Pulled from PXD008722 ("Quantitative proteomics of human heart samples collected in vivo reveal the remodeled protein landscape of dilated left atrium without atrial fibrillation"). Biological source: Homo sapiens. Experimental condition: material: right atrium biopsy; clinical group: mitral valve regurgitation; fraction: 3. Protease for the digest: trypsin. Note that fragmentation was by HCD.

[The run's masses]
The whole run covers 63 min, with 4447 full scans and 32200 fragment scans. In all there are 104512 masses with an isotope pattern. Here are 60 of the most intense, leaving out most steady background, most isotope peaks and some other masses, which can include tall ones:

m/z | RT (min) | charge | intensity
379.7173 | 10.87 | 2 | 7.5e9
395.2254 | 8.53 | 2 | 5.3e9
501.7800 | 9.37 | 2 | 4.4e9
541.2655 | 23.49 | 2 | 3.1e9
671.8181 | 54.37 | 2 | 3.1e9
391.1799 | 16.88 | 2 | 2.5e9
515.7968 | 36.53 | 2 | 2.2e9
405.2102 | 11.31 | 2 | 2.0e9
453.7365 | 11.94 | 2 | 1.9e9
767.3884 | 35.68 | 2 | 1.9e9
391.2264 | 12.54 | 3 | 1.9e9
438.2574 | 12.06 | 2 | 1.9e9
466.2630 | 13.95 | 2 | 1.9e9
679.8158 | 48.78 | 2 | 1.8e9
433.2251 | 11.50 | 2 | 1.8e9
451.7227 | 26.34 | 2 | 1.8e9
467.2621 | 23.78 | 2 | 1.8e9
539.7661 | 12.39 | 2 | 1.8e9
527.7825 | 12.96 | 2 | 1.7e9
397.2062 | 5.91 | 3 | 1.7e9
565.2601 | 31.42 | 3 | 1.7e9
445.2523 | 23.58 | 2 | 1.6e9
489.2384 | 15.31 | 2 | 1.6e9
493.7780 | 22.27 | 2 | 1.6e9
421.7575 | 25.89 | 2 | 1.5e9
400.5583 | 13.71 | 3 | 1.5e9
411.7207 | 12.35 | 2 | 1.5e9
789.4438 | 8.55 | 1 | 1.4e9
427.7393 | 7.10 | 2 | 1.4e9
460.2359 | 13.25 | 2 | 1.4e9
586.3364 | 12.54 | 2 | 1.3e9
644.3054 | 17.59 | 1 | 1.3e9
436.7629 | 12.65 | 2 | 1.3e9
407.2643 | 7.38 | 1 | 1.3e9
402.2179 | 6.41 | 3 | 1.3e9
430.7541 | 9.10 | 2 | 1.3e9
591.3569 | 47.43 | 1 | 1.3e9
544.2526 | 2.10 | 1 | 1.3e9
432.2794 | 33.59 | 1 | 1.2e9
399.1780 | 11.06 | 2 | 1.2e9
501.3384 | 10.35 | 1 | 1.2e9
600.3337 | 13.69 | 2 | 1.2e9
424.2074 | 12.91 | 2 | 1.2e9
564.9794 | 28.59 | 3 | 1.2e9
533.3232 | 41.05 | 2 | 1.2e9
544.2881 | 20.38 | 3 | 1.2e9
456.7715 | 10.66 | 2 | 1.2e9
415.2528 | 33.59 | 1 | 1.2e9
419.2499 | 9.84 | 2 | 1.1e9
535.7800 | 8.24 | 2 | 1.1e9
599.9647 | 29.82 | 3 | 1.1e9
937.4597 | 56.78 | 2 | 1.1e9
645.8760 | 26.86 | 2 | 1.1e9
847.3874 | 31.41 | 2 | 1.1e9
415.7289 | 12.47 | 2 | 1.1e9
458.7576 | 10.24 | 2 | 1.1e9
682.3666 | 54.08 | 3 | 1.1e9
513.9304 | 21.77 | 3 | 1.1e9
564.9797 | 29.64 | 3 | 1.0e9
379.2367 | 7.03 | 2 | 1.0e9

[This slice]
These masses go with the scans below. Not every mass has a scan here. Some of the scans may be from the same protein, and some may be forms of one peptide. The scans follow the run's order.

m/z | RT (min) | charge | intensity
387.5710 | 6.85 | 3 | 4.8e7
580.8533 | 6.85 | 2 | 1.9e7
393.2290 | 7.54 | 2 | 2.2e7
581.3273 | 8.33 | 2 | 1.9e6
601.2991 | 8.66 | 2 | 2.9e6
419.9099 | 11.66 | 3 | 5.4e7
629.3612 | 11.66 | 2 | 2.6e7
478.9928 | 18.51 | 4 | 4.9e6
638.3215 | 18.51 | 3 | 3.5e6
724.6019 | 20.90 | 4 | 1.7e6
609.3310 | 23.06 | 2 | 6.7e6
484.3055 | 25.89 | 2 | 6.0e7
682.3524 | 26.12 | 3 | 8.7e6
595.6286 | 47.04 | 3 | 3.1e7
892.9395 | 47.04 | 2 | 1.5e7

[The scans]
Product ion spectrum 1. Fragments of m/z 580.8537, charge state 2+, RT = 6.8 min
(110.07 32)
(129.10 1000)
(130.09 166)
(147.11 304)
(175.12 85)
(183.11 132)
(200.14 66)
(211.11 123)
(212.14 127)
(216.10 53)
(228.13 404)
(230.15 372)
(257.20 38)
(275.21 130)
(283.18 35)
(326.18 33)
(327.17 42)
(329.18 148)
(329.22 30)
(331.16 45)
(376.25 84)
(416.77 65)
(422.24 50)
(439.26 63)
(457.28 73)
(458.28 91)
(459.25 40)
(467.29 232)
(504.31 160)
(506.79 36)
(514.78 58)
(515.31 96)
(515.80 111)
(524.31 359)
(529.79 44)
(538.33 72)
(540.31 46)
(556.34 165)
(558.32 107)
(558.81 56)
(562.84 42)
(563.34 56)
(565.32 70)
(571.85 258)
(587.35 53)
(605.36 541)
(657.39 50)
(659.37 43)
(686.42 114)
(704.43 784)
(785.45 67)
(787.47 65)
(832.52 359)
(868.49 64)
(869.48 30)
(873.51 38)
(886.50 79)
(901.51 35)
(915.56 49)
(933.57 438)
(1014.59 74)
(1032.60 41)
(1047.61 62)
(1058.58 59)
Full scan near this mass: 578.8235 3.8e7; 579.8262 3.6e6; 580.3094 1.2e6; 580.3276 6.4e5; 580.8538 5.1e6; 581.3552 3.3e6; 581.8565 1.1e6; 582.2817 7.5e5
Candidate: LNTKVTGATKK
Estimated probability: 0.99
Alternative assignments: none found
Source protein: Dihydrolipoyl dehydrogenase, mitochondrial (DLD, P09622)
Ion assignments:
* 147.11 = y1
* 275.21 = y2
* 376.25 = y3
* 504.31 = y5
* 605.36 = y6
* 704.43 = y7
* 832.52 = y8
* 416.77 = y8(2+)
* 933.57 = y9
* 467.29 = y9(2+)
* 1047.61 = y10
* 524.31 = y10(2+)
* 228.13 = b2
* 329.18 = b3
* 457.28 = b4
* 556.34 = b5
* 657.39 = b6
* 785.45 = b8
* 886.50 = b9
* 1014.59 = b10
* 129.10 = y1-18
* 130.09 = y1-17
* 257.20 = y2-18
* 587.35 = y6-18
* 686.42 = y7-18
* 915.56 = y9-18
* 458.28 = y9-18(2+)
* 515.31 = y10-18(2+)
* 515.80 = y10-17(2+)
* 211.11 = b2-17
* 439.26 = b4-18
* 538.33 = b5-18
* 868.49 = b9-18
* 869.48 = b9-17
* 200.14 = a2
* 571.85 = precursor-18(2+)
* 212.14 = int TK-18
* 216.10 = int NT
* 230.15 = int TK
* 329.22 = int TKV
* 331.16 = int TGAT

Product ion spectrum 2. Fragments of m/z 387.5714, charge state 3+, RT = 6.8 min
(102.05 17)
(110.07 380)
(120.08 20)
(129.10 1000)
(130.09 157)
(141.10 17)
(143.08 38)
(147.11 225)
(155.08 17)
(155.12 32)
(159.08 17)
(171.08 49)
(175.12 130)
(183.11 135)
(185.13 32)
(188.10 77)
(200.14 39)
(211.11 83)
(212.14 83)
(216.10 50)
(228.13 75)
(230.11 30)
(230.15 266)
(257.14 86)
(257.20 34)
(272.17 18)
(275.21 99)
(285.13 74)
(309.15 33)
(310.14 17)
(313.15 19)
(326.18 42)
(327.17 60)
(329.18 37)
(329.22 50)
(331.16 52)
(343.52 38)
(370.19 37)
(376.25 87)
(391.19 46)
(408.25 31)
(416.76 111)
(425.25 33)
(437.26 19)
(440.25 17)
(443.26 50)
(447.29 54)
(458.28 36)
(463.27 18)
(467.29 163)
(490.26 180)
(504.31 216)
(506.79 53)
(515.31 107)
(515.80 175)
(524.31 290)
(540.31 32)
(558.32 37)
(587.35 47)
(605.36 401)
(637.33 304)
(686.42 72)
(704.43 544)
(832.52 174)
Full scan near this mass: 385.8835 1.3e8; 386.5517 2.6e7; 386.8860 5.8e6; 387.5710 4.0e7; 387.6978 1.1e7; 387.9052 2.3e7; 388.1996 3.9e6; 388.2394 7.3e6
The same neutral mass as scan 1, at another charge and at about the same time. Recurring here: scan 1's y3, y5, y6, y7, y8, y8(2+), y9(2+) and y10(2+).
Candidate: LNTKVTGATKK
Estimated probability: 0.99
Alternative assignments: none found
Source protein: Dihydrolipoyl dehydrogenase, mitochondrial (DLD, P09622)
Ion assignments:
* 147.11 = y1
* 275.21 = y2
* 376.25 = y3
* 447.29 = y4
* 504.31 = y5
* 605.36 = y6
* 704.43 = y7
* 832.52 = y8
* 416.76 = y8(2+)
* 467.29 = y9(2+)
* 524.31 = y10(2+)
* 228.13 = b2
* 329.18 = b3
* 129.10 = y1-18
* 130.09 = y1-17
* 257.20 = y2-18
* 587.35 = y6-18
* 686.42 = y7-18
* 408.25 = y8-17(2+)
* 458.28 = y9-18(2+)
* 515.31 = y10-18(2+)
* 515.80 = y10-17(2+)
* 211.11 = b2-17
* 440.25 = b4-17
* 200.14 = a2
* 159.08 = int TG
* 188.10 = int NT-28
* 212.14 = int TK-18
* 216.10 = int NT
* 230.11 = int TGA
* 230.15 = int TK
* 329.22 = int TKV
* 331.16 = int TGAT
* 443.26 = int NTKV

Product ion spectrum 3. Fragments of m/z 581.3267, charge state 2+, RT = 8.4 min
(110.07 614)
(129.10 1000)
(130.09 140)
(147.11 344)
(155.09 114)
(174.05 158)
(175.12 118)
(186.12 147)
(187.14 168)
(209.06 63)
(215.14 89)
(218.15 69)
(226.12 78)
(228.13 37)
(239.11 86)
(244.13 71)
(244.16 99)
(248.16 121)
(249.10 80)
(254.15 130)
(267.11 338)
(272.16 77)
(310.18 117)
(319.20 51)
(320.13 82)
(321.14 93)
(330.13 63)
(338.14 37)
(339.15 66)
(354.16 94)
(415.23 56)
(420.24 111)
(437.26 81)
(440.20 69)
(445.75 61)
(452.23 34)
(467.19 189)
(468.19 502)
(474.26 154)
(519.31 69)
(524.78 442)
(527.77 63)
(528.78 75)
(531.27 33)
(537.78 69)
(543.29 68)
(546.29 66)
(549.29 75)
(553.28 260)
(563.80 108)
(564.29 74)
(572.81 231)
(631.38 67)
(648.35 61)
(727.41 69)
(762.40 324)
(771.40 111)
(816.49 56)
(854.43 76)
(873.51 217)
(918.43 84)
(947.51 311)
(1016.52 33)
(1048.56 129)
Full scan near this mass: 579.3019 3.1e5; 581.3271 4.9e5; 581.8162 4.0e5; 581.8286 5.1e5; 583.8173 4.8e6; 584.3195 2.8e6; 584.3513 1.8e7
Candidate: ITGKNQ[+0.9840]VTATK
Estimated probability: 0.95
Alternative assignments: none found
Source protein: Dihydrolipoyl dehydrogenase, mitochondrial (DLD, P09622)
Ion assignments:
* 147.11 = y1
* 248.16 = y2
* 319.20 = y3
* 420.24 = y4
* 519.31 = y5
* 648.35 = y6
* 762.40 = y7
* 445.75 = y8(2+)
* 947.51 = y9
* 474.26 = y9(2+)
* 1048.56 = y10
* 524.78 = y10(2+)
* 215.14 = b2
* 272.16 = b3
* 129.10 = y1-18
* 130.09 = y1-17
* 254.15 = b3-18
* 187.14 = a2
* 244.16 = a3
* 572.81 = precursor-17(2+)

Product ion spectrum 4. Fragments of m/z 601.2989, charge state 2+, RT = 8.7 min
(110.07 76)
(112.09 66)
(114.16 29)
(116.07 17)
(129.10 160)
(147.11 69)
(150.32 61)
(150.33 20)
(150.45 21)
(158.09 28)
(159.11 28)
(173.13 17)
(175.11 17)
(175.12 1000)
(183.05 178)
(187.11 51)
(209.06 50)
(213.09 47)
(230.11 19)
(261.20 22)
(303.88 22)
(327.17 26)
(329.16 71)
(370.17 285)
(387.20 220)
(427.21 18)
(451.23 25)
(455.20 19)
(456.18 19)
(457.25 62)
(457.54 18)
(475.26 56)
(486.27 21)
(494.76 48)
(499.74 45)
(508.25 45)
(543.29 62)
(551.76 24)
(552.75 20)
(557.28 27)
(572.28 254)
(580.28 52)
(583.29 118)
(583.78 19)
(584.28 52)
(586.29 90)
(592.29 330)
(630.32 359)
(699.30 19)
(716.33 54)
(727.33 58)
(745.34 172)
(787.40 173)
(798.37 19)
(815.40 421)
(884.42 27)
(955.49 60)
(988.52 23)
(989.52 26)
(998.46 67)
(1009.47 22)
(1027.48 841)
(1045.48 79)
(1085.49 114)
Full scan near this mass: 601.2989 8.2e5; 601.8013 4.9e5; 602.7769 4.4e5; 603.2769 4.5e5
Candidate: VSNRDSGVPDR
Estimated probability: 0.99
Alternative assignments: none found
Source protein: Immunoglobulin kappa variable 2-30 (IGKV2-30, P06310)
Ion assignments:
* 175.12 = y1
* 387.20 = y3
* 486.27 = y4
* 543.29 = y5
* 630.32 = y6
* 745.34 = y7
* 451.23 = y8(2+)
* 508.25 = y9(2+)
* 551.76 = y10(2+)
* 187.11 = b2
* 457.25 = b4
* 572.28 = b5
* 716.33 = b7
* 815.40 = b8
* 1027.48 = b10
* 158.09 = y1-17
* 370.17 = y3-17
* 727.33 = y7-18
* 884.42 = y8-17
* 998.46 = y9-17
* 499.74 = y9-17(2+)
* 1085.49 = y10-17
* 699.30 = b7-17
* 798.37 = b8-17
* 1009.47 = b10-18
* 159.11 = a2
* 787.40 = a8
* 592.29 = precursor-18(2+)
* 213.09 = int PD
* 112.09 = Imm-R-17

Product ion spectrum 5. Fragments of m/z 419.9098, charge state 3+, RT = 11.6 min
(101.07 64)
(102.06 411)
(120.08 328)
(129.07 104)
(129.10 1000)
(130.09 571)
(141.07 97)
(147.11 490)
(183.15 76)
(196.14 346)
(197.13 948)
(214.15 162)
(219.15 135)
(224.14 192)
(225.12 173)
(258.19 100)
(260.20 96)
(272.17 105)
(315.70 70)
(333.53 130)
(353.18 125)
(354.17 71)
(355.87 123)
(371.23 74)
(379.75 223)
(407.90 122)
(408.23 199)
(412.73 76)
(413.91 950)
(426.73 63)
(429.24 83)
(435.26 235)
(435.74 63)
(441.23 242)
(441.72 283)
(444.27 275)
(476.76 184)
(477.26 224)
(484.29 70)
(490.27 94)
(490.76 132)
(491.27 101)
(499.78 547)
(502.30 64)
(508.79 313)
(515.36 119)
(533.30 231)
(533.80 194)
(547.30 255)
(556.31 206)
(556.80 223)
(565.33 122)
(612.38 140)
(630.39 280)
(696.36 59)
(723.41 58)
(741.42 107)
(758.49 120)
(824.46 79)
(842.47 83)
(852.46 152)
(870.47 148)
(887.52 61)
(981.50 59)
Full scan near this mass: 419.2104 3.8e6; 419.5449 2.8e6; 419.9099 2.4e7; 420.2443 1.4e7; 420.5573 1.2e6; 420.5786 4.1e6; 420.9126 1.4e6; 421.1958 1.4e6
Candidate: QLEEKDRVLK
Estimated probability: 0.99
Alternative assignments: none found
Source protein: MICOS complex subunit MIC19 (CHCHD3, Q9NX63)
Ion assignments:
* 147.11 = y1
* 260.20 = y2
* 515.36 = y4
* 258.19 = y4(2+)
* 630.39 = y5
* 315.70 = y5(2+)
* 758.49 = y6
* 379.75 = y6(2+)
* 887.52 = y7
* 444.27 = y7(2+)
* 508.79 = y8(2+)
* 565.33 = y9(2+)
* 556.31 = b9(2+)
* 129.10 = y1-18
* 130.09 = y1-17
* 612.38 = y5-18
* 371.23 = y6-17(2+)
* 435.26 = y7-18(2+)
* 499.78 = y8-18(2+)
* 224.14 = b2-18
* 225.12 = b2-17
* 353.18 = b3-18
* 354.17 = b3-17
* 441.23 = b7-18(2+)
* 441.72 = b7-17(2+)
* 981.50 = b8-17
* 490.76 = b8-18(2+)
* 547.30 = b9-18(2+)
* 101.07 = a1
* 214.15 = a2
* 413.91 = precursor-18(3+)
* 484.29 = int DRVL
* 102.06 = Imm-E

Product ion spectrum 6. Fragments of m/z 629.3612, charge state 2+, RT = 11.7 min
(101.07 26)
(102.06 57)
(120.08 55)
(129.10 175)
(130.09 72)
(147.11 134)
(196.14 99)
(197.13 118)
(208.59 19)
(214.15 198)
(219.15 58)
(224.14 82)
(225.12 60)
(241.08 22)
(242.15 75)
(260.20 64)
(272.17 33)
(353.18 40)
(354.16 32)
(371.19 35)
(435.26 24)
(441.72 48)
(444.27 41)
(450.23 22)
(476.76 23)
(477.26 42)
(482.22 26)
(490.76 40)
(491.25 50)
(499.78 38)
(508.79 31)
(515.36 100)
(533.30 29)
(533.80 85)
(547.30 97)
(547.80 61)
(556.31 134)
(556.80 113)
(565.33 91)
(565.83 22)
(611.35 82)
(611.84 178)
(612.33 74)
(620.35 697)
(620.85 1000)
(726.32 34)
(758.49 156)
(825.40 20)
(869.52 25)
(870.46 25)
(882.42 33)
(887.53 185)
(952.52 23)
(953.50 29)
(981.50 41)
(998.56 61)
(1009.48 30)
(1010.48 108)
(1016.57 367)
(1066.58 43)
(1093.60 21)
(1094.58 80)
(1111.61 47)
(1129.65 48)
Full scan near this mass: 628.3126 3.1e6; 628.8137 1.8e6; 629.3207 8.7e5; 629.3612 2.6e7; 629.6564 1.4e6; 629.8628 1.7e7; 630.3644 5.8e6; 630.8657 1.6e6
Same neutral mass as scan 5, at another charge and at about the same time. Shared peaks include that scan's y1, y2, y4, y6, y7, y7(2+), y8(2+) and y9(2+).
Candidate: QLEEKDRVLK
Estimated probability: 0.99
Alternative assignments: none found
Source protein: MICOS complex subunit MIC19 (CHCHD3, Q9NX63)
Ion assignments:
* 147.11 = y1
* 260.20 = y2
* 515.36 = y4
* 758.49 = y6
* 887.53 = y7
* 444.27 = y7(2+)
* 1016.57 = y8
* 508.79 = y8(2+)
* 1129.65 = y9
* 565.33 = y9(2+)
* 242.15 = b2
* 371.19 = b3
* 450.23 = b7(2+)
* 1111.61 = b9
* 556.31 = b9(2+)
* 129.10 = y1-18
* 130.09 = y1-17
* 869.52 = y7-18
* 435.26 = y7-18(2+)
* 998.56 = y8-18
* 499.78 = y8-18(2+)
* 224.14 = b2-18
* 225.12 = b2-17
* 353.18 = b3-18
* 354.16 = b3-17
* 482.22 = b4-18
* 726.32 = b6-17
* 882.42 = b7-17
* 441.72 = b7-17(2+)
* 981.50 = b8-17
* 490.76 = b8-18(2+)
* 491.25 = b8-17(2+)
* 1093.60 = b9-18
* 1094.58 = b9-17
* 547.30 = b9-18(2+)
* 547.80 = b9-17(2+)
* 101.07 = a1
* 214.15 = a2
* 620.35 = precursor-18(2+)
* 620.85 = precursor-17(2+)
* 102.06 = Imm-E

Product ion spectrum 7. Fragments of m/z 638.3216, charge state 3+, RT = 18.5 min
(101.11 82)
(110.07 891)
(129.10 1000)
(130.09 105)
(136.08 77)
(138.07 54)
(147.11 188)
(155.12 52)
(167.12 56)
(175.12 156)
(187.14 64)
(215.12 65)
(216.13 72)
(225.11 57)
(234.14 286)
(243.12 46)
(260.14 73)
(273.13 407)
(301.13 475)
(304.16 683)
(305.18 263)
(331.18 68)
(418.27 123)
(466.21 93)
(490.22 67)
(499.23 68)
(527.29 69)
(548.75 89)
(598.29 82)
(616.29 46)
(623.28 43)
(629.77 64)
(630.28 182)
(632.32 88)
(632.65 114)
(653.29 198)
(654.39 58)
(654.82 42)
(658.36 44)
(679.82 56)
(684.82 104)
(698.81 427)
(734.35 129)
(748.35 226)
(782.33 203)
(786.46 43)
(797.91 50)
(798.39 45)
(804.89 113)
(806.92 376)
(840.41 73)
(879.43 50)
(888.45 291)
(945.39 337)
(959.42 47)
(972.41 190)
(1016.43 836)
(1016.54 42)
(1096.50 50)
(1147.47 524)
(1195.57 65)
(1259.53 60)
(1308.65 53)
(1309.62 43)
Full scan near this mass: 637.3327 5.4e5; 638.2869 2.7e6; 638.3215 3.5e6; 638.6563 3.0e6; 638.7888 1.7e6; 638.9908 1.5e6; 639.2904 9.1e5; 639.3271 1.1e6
Candidate: HYSTLEEQRDHVIASK
Estimated probability: 0.99
Alternative assignments: none found
Source protein: Golgin subfamily A member 1 (GOLGA1, Q92805)
Ion assignments:
* 147.11 = y1
* 234.14 = y2
* 305.18 = y3
* 418.27 = y4
* 654.39 = y6
* 527.29 = y9(2+)
* 806.92 = y14(2+)
* 888.45 = y15(2+)
* 301.13 = b2
* 630.28 = b10(2+)
* 698.81 = b11(2+)
* 748.35 = b12(2+)
* 804.89 = b13(2+)
* 840.41 = b14(2+)
* 129.10 = y1-18
* 130.09 = y1-17
* 216.13 = y2-18
* 797.91 = y14-18(2+)
* 273.13 = a2
* 632.32 = precursor-18(3+)
* 632.65 = precursor-17(3+)
* 101.11 = Imm-K
* 110.07 = Imm-H
* 136.08 = Imm-Y

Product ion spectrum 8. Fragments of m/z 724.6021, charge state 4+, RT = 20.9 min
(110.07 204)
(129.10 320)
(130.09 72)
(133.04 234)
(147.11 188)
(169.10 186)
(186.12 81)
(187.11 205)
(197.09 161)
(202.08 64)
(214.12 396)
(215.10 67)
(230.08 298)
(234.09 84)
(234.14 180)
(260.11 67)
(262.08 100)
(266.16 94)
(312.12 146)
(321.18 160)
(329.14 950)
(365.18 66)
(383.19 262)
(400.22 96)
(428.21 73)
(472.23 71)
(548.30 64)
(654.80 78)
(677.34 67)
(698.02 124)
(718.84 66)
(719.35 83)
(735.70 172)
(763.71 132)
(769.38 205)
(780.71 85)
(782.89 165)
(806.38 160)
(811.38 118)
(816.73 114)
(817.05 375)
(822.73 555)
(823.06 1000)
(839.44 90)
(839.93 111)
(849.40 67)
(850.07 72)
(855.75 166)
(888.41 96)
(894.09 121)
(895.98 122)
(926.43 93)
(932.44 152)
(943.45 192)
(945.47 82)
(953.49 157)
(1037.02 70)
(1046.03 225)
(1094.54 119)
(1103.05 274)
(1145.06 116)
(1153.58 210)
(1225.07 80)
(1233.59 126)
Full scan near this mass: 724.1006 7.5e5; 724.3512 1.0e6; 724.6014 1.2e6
Candidate: VNDVC[+57.0215]TNGQDLIKKNNHHEENISSK isolated at M+2
Estimated probability: 0.99
Alternative assignments: none found
Source protein: Spectrin alpha chain, non-erythrocytic 1 (SPTAN1, Q13813)
Ion assignments:
* 147.11 = y1
* 234.14 = y2
* 321.18 = y3
* 548.30 = y5
* 677.34 = y6
* 806.38 = y7
* 943.45 = y8
* 472.23 = y8(2+)
* 654.80 = y11(2+)
* 718.84 = y12(2+)
* 782.89 = y13(2+)
* 839.44 = y14(2+)
* 895.98 = y15(2+)
* 953.49 = y16(2+)
* 1046.03 = y18(2+)
* 1103.05 = y19(2+)
* 735.70 = y19(3+)
* 1153.58 = y20(2+)
* 769.38 = y20(3+)
* 1233.59 = y21(2+)
* 822.73 = y21(3+)
* 855.75 = y22(3+)
* 894.09 = y23(3+)
* 214.12 = b2
* 329.14 = b3
* 428.21 = b4
* 129.10 = y1-18
* 130.09 = y1-17
* 1037.02 = y18-18(2+)
* 1094.54 = y19-17(2+)
* 1145.06 = y20-17(2+)
* 1225.07 = y21-17(2+)
* 197.09 = b2-17
* 312.12 = b3-17
* 186.12 = a2
* 400.22 = a4
* 187.11 = int DV-28
* 202.08 = int ND-28
* 215.10 = int DV
* 230.08 = int ND
* 234.09 = int C[+57.0215]T-28
* 260.11 = int VC[+57.0215]
* 262.08 = int C[+57.0215]T
* 110.07 = Imm-H
* 133.04 = Imm-C(cam)
* 719.35 = y12(2+) iso1
* 823.06 = y21(3+) iso1
* 839.93 = y14(2+) iso1

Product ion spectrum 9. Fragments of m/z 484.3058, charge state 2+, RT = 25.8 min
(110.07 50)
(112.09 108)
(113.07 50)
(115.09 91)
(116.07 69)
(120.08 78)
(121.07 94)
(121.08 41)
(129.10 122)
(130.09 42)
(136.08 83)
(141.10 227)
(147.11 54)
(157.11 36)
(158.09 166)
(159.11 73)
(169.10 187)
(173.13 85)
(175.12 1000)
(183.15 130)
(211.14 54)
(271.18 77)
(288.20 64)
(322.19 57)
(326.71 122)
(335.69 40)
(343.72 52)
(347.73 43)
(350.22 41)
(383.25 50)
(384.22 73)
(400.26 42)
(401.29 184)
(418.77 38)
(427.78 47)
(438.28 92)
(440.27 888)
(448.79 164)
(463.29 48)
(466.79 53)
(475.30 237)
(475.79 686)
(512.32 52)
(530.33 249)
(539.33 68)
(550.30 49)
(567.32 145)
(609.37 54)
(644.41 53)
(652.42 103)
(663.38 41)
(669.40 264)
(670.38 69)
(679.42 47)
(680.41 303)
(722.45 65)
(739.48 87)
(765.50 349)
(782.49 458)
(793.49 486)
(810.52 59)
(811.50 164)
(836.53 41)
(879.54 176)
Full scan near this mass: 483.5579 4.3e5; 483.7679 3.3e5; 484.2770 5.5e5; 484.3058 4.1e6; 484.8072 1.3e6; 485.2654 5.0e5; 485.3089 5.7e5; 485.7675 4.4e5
Candidate: APLRELLR
Estimated probability: 0.99
Alternative assignments: none found
Source protein: Scaffold protein ILK (ILK, Q13418)
Ion assignments:
* 175.12 = y1
* 288.20 = y2
* 401.29 = y3
* 530.33 = y4
* 343.72 = y5(2+)
* 400.26 = y6(2+)
* 448.79 = y7(2+)
* 169.10 = b2
* 438.28 = b4
* 567.32 = b5
* 680.41 = b6
* 793.49 = b7
* 157.11 = y1-18
* 158.09 = y1-17
* 271.18 = y2-17
* 512.32 = y4-18
* 669.40 = y5-17
* 782.49 = y6-17
* 879.54 = y7-17
* 440.27 = y7-17(2+)
* 550.30 = b5-17
* 663.38 = b6-17
* 141.10 = a2
* 539.33 = a5
* 652.42 = a6
* 765.50 = a7
* 475.30 = precursor-18(2+)
* 475.79 = precursor-17(2+)
* 183.15 = int PL-28
* 211.14 = int PL
* 609.37 = int PLREL
* 722.45 = int PLRELL
* 112.09 = Imm-R-17

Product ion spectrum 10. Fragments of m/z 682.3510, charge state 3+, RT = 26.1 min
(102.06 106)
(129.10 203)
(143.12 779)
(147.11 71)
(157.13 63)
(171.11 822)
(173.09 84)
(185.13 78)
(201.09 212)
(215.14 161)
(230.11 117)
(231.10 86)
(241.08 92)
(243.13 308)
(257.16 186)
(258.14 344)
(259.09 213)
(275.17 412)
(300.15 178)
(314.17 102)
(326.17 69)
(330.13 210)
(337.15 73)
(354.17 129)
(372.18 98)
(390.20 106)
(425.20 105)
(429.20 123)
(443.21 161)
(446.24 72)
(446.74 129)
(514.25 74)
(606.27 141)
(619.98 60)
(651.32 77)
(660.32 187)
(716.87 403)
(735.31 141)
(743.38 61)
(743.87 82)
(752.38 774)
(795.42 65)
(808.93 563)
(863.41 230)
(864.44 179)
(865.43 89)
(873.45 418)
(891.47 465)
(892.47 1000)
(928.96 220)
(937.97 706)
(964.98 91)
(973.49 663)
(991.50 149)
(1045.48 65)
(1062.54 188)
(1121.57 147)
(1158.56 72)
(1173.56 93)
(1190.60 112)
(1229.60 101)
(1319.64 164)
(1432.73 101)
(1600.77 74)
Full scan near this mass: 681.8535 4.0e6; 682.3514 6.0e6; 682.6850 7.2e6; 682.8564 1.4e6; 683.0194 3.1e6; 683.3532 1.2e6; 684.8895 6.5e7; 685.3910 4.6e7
Candidate: VAEELALEQAKKESEDQK
Estimated probability: 0.99
Alternative assignments: none found
Source protein: MICOS complex subunit MIC19 (CHCHD3, Q9NX63)
Ion assignments:
* 147.11 = y1
* 275.17 = y2
* 390.20 = y3
* 606.27 = y5
* 735.31 = y6
* 863.41 = y7
* 991.50 = y8
* 1062.54 = y9
* 1190.60 = y10
* 1319.64 = y11
* 660.32 = y11(2+)
* 1432.73 = y12
* 716.87 = y12(2+)
* 752.38 = y13(2+)
* 808.93 = y14(2+)
* 873.45 = y15(2+)
* 937.97 = y16(2+)
* 973.49 = y17(2+)
* 171.11 = b2
* 300.15 = b3
* 429.20 = b4
* 129.10 = y1-18
* 257.16 = y2-18
* 258.14 = y2-17
* 1173.56 = y10-17
* 651.32 = y11-18(2+)
* 743.38 = y13-18(2+)
* 743.87 = y13-17(2+)
* 864.44 = y15-18(2+)
* 928.96 = y16-18(2+)
* 964.98 = y17-17(2+)
* 143.12 = a2
* 157.13 = int LA-28
* 173.09 = int AE-28
* 185.13 = int LA
* 201.09 = int AE
* 215.14 = int EL-28
* 231.10 = int EE-28
* 241.08 = int EE-18
* 243.13 = int EL
* 259.09 = int EE
* 314.17 = int ELA
* 330.13 = int AEE
* 354.17 = int EEL-18
* 372.18 = int EEL
* 443.21 = int AEEL
* 102.06 = Imm-E

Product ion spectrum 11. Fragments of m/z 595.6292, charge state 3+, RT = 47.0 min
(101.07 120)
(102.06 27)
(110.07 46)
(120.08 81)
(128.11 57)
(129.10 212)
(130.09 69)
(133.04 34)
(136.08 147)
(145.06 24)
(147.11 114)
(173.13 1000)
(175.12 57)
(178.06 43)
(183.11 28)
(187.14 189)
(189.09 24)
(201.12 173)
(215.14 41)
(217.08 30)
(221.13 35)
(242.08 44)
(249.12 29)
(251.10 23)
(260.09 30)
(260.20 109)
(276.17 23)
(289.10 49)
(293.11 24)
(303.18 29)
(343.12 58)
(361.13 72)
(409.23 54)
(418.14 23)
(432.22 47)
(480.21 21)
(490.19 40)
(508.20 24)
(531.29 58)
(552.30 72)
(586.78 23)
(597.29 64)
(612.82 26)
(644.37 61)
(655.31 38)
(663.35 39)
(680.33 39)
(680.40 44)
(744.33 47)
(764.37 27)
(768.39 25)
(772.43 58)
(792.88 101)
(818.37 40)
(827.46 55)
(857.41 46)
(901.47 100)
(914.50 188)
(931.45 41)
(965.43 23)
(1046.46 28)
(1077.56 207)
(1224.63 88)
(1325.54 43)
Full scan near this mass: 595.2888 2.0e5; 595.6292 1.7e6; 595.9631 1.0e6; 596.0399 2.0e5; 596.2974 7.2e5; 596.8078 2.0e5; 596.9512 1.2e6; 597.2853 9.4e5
Candidate: TVGSDTFYSFKYEIK
Estimated probability: 0.99
Alternative assignments: none found
Source protein: Kininogen-1 (KNG1, P01042)
Ion assignments:
* 147.11 = y1
* 260.20 = y2
* 552.30 = y4
* 680.40 = y5
* 827.46 = y6
* 914.50 = y7
* 1077.56 = y8
* 1224.63 = y9
* 612.82 = y9(2+)
* 663.35 = y10(2+)
* 764.37 = y12(2+)
* 792.88 = y13(2+)
* 201.12 = b2
* 129.10 = y1-18
* 130.09 = y1-17
* 183.11 = b2-18
* 173.13 = a2
* 145.06 = int GS
* 189.09 = int DT-28
* 217.08 = int DT
* 221.13 = int TF-28
* 242.08 = int GSD-18
* 249.12 = int TF
* 251.10 = int YS
* 260.09 = int GSD
* 276.17 = int FK
* 293.11 = int YE
* 361.13 = int GSDT
* 102.06 = Imm-E
* 120.08 = Imm-F
* 136.08 = Imm-Y

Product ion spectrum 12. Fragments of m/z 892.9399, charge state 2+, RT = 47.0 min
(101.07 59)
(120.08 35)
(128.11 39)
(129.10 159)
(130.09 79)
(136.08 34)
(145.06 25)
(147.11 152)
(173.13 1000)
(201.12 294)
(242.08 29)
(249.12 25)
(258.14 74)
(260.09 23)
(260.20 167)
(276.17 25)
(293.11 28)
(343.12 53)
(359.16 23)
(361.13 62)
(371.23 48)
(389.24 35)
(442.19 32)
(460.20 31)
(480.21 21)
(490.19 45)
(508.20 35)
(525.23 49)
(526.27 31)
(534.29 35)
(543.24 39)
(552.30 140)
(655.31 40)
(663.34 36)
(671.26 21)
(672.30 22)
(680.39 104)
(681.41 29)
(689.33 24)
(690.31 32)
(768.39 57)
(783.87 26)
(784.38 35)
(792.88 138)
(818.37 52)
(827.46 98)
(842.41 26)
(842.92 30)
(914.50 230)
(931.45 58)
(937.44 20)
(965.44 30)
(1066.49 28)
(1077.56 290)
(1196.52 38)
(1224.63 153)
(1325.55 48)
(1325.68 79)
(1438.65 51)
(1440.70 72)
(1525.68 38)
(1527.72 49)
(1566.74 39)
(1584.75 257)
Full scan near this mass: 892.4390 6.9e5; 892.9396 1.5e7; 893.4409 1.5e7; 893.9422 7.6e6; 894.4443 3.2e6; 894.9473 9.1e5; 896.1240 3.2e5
The same neutral mass as scan 11, in a different charge state and at about the same time. The peaks in common include scan 11's y4, y5, y6, y7, y8, y9, y10(2+) and y13(2+).
Candidate: TVGSDTFYSFKYEIK
Estimated probability: 0.99
Alternative assignments: none found
Source protein: Kininogen-1 (KNG1, P01042)
Ion assignments:
* 147.11 = y1
* 260.20 = y2
* 389.24 = y3
* 552.30 = y4
* 680.39 = y5
* 827.46 = y6
* 914.50 = y7
* 1077.56 = y8
* 1224.63 = y9
* 1325.68 = y10
* 663.34 = y10(2+)
* 1440.70 = y11
* 1527.72 = y12
* 1584.75 = y13
* 792.88 = y13(2+)
* 842.41 = y14(2+)
* 201.12 = b2
* 258.14 = b3
* 460.20 = b5
* 1525.68 = b13
* 129.10 = y1-18
* 130.09 = y1-17
* 371.23 = y3-18
* 534.29 = y4-18
* 1566.74 = y13-18
* 783.87 = y13-18(2+)
* 442.19 = b5-18
* 543.24 = b6-18
* 690.31 = b7-18
* 173.13 = a2
* 145.06 = int GS
* 242.08 = int GSD-18
* 249.12 = int TF
* 260.09 = int GSD
* 276.17 = int FK
* 293.11 = int YE
* 359.16 = int VGSD
* 361.13 = int GSDT
* 526.27 = int YSFK
* 120.08 = Imm-F
* 136.08 = Imm-Y
* 784.38 = y13-18(2+) iso1
* 842.92 = y14(2+) iso1

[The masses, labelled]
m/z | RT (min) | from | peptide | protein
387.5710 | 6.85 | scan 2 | LNTKVTGATKK | DLD
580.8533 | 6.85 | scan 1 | LNTKVTGATKK | DLD
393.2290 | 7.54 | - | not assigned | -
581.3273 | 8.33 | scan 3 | ITGKNQ[+0.9840]VTATK | DLD
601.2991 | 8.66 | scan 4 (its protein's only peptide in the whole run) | VSNRDSGVPDR | IGKV2-30 (rests on one peptide)
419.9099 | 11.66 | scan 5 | QLEEKDRVLK | CHCHD3
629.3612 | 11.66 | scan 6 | QLEEKDRVLK | CHCHD3
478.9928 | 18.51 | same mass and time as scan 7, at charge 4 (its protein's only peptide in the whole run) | HYSTLEEQRDHVIASK | GOLGA1 (rests on one peptide)
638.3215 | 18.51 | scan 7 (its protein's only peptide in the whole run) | HYSTLEEQRDHVIASK | GOLGA1 (rests on one peptide)
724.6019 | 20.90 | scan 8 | VNDVC[+57.0215]TNGQDLIKKNNHHEENISSK isolated at M+2 | SPTAN1
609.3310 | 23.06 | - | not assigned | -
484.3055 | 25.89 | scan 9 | APLRELLR | ILK
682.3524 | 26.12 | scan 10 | VAEELALEQAKKESEDQK | CHCHD3
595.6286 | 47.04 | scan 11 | TVGSDTFYSFKYEIK | KNG1
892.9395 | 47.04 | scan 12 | TVGSDTFYSFKYEIK | KNG1

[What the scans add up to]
- Scans 1, 2 and 3: 2 peptides of Dihydrolipoyl dehydrogenase, mitochondrial (DLD, P09622). These scans cover residues 156-166 and 274-284 of its 509 residues.
- Scans 5, 6 and 10: 2 peptides of MICOS complex subunit MIC19 (CHCHD3, Q9NX63). These scans cover residues 66-83 and 126-135 of its 227 residues.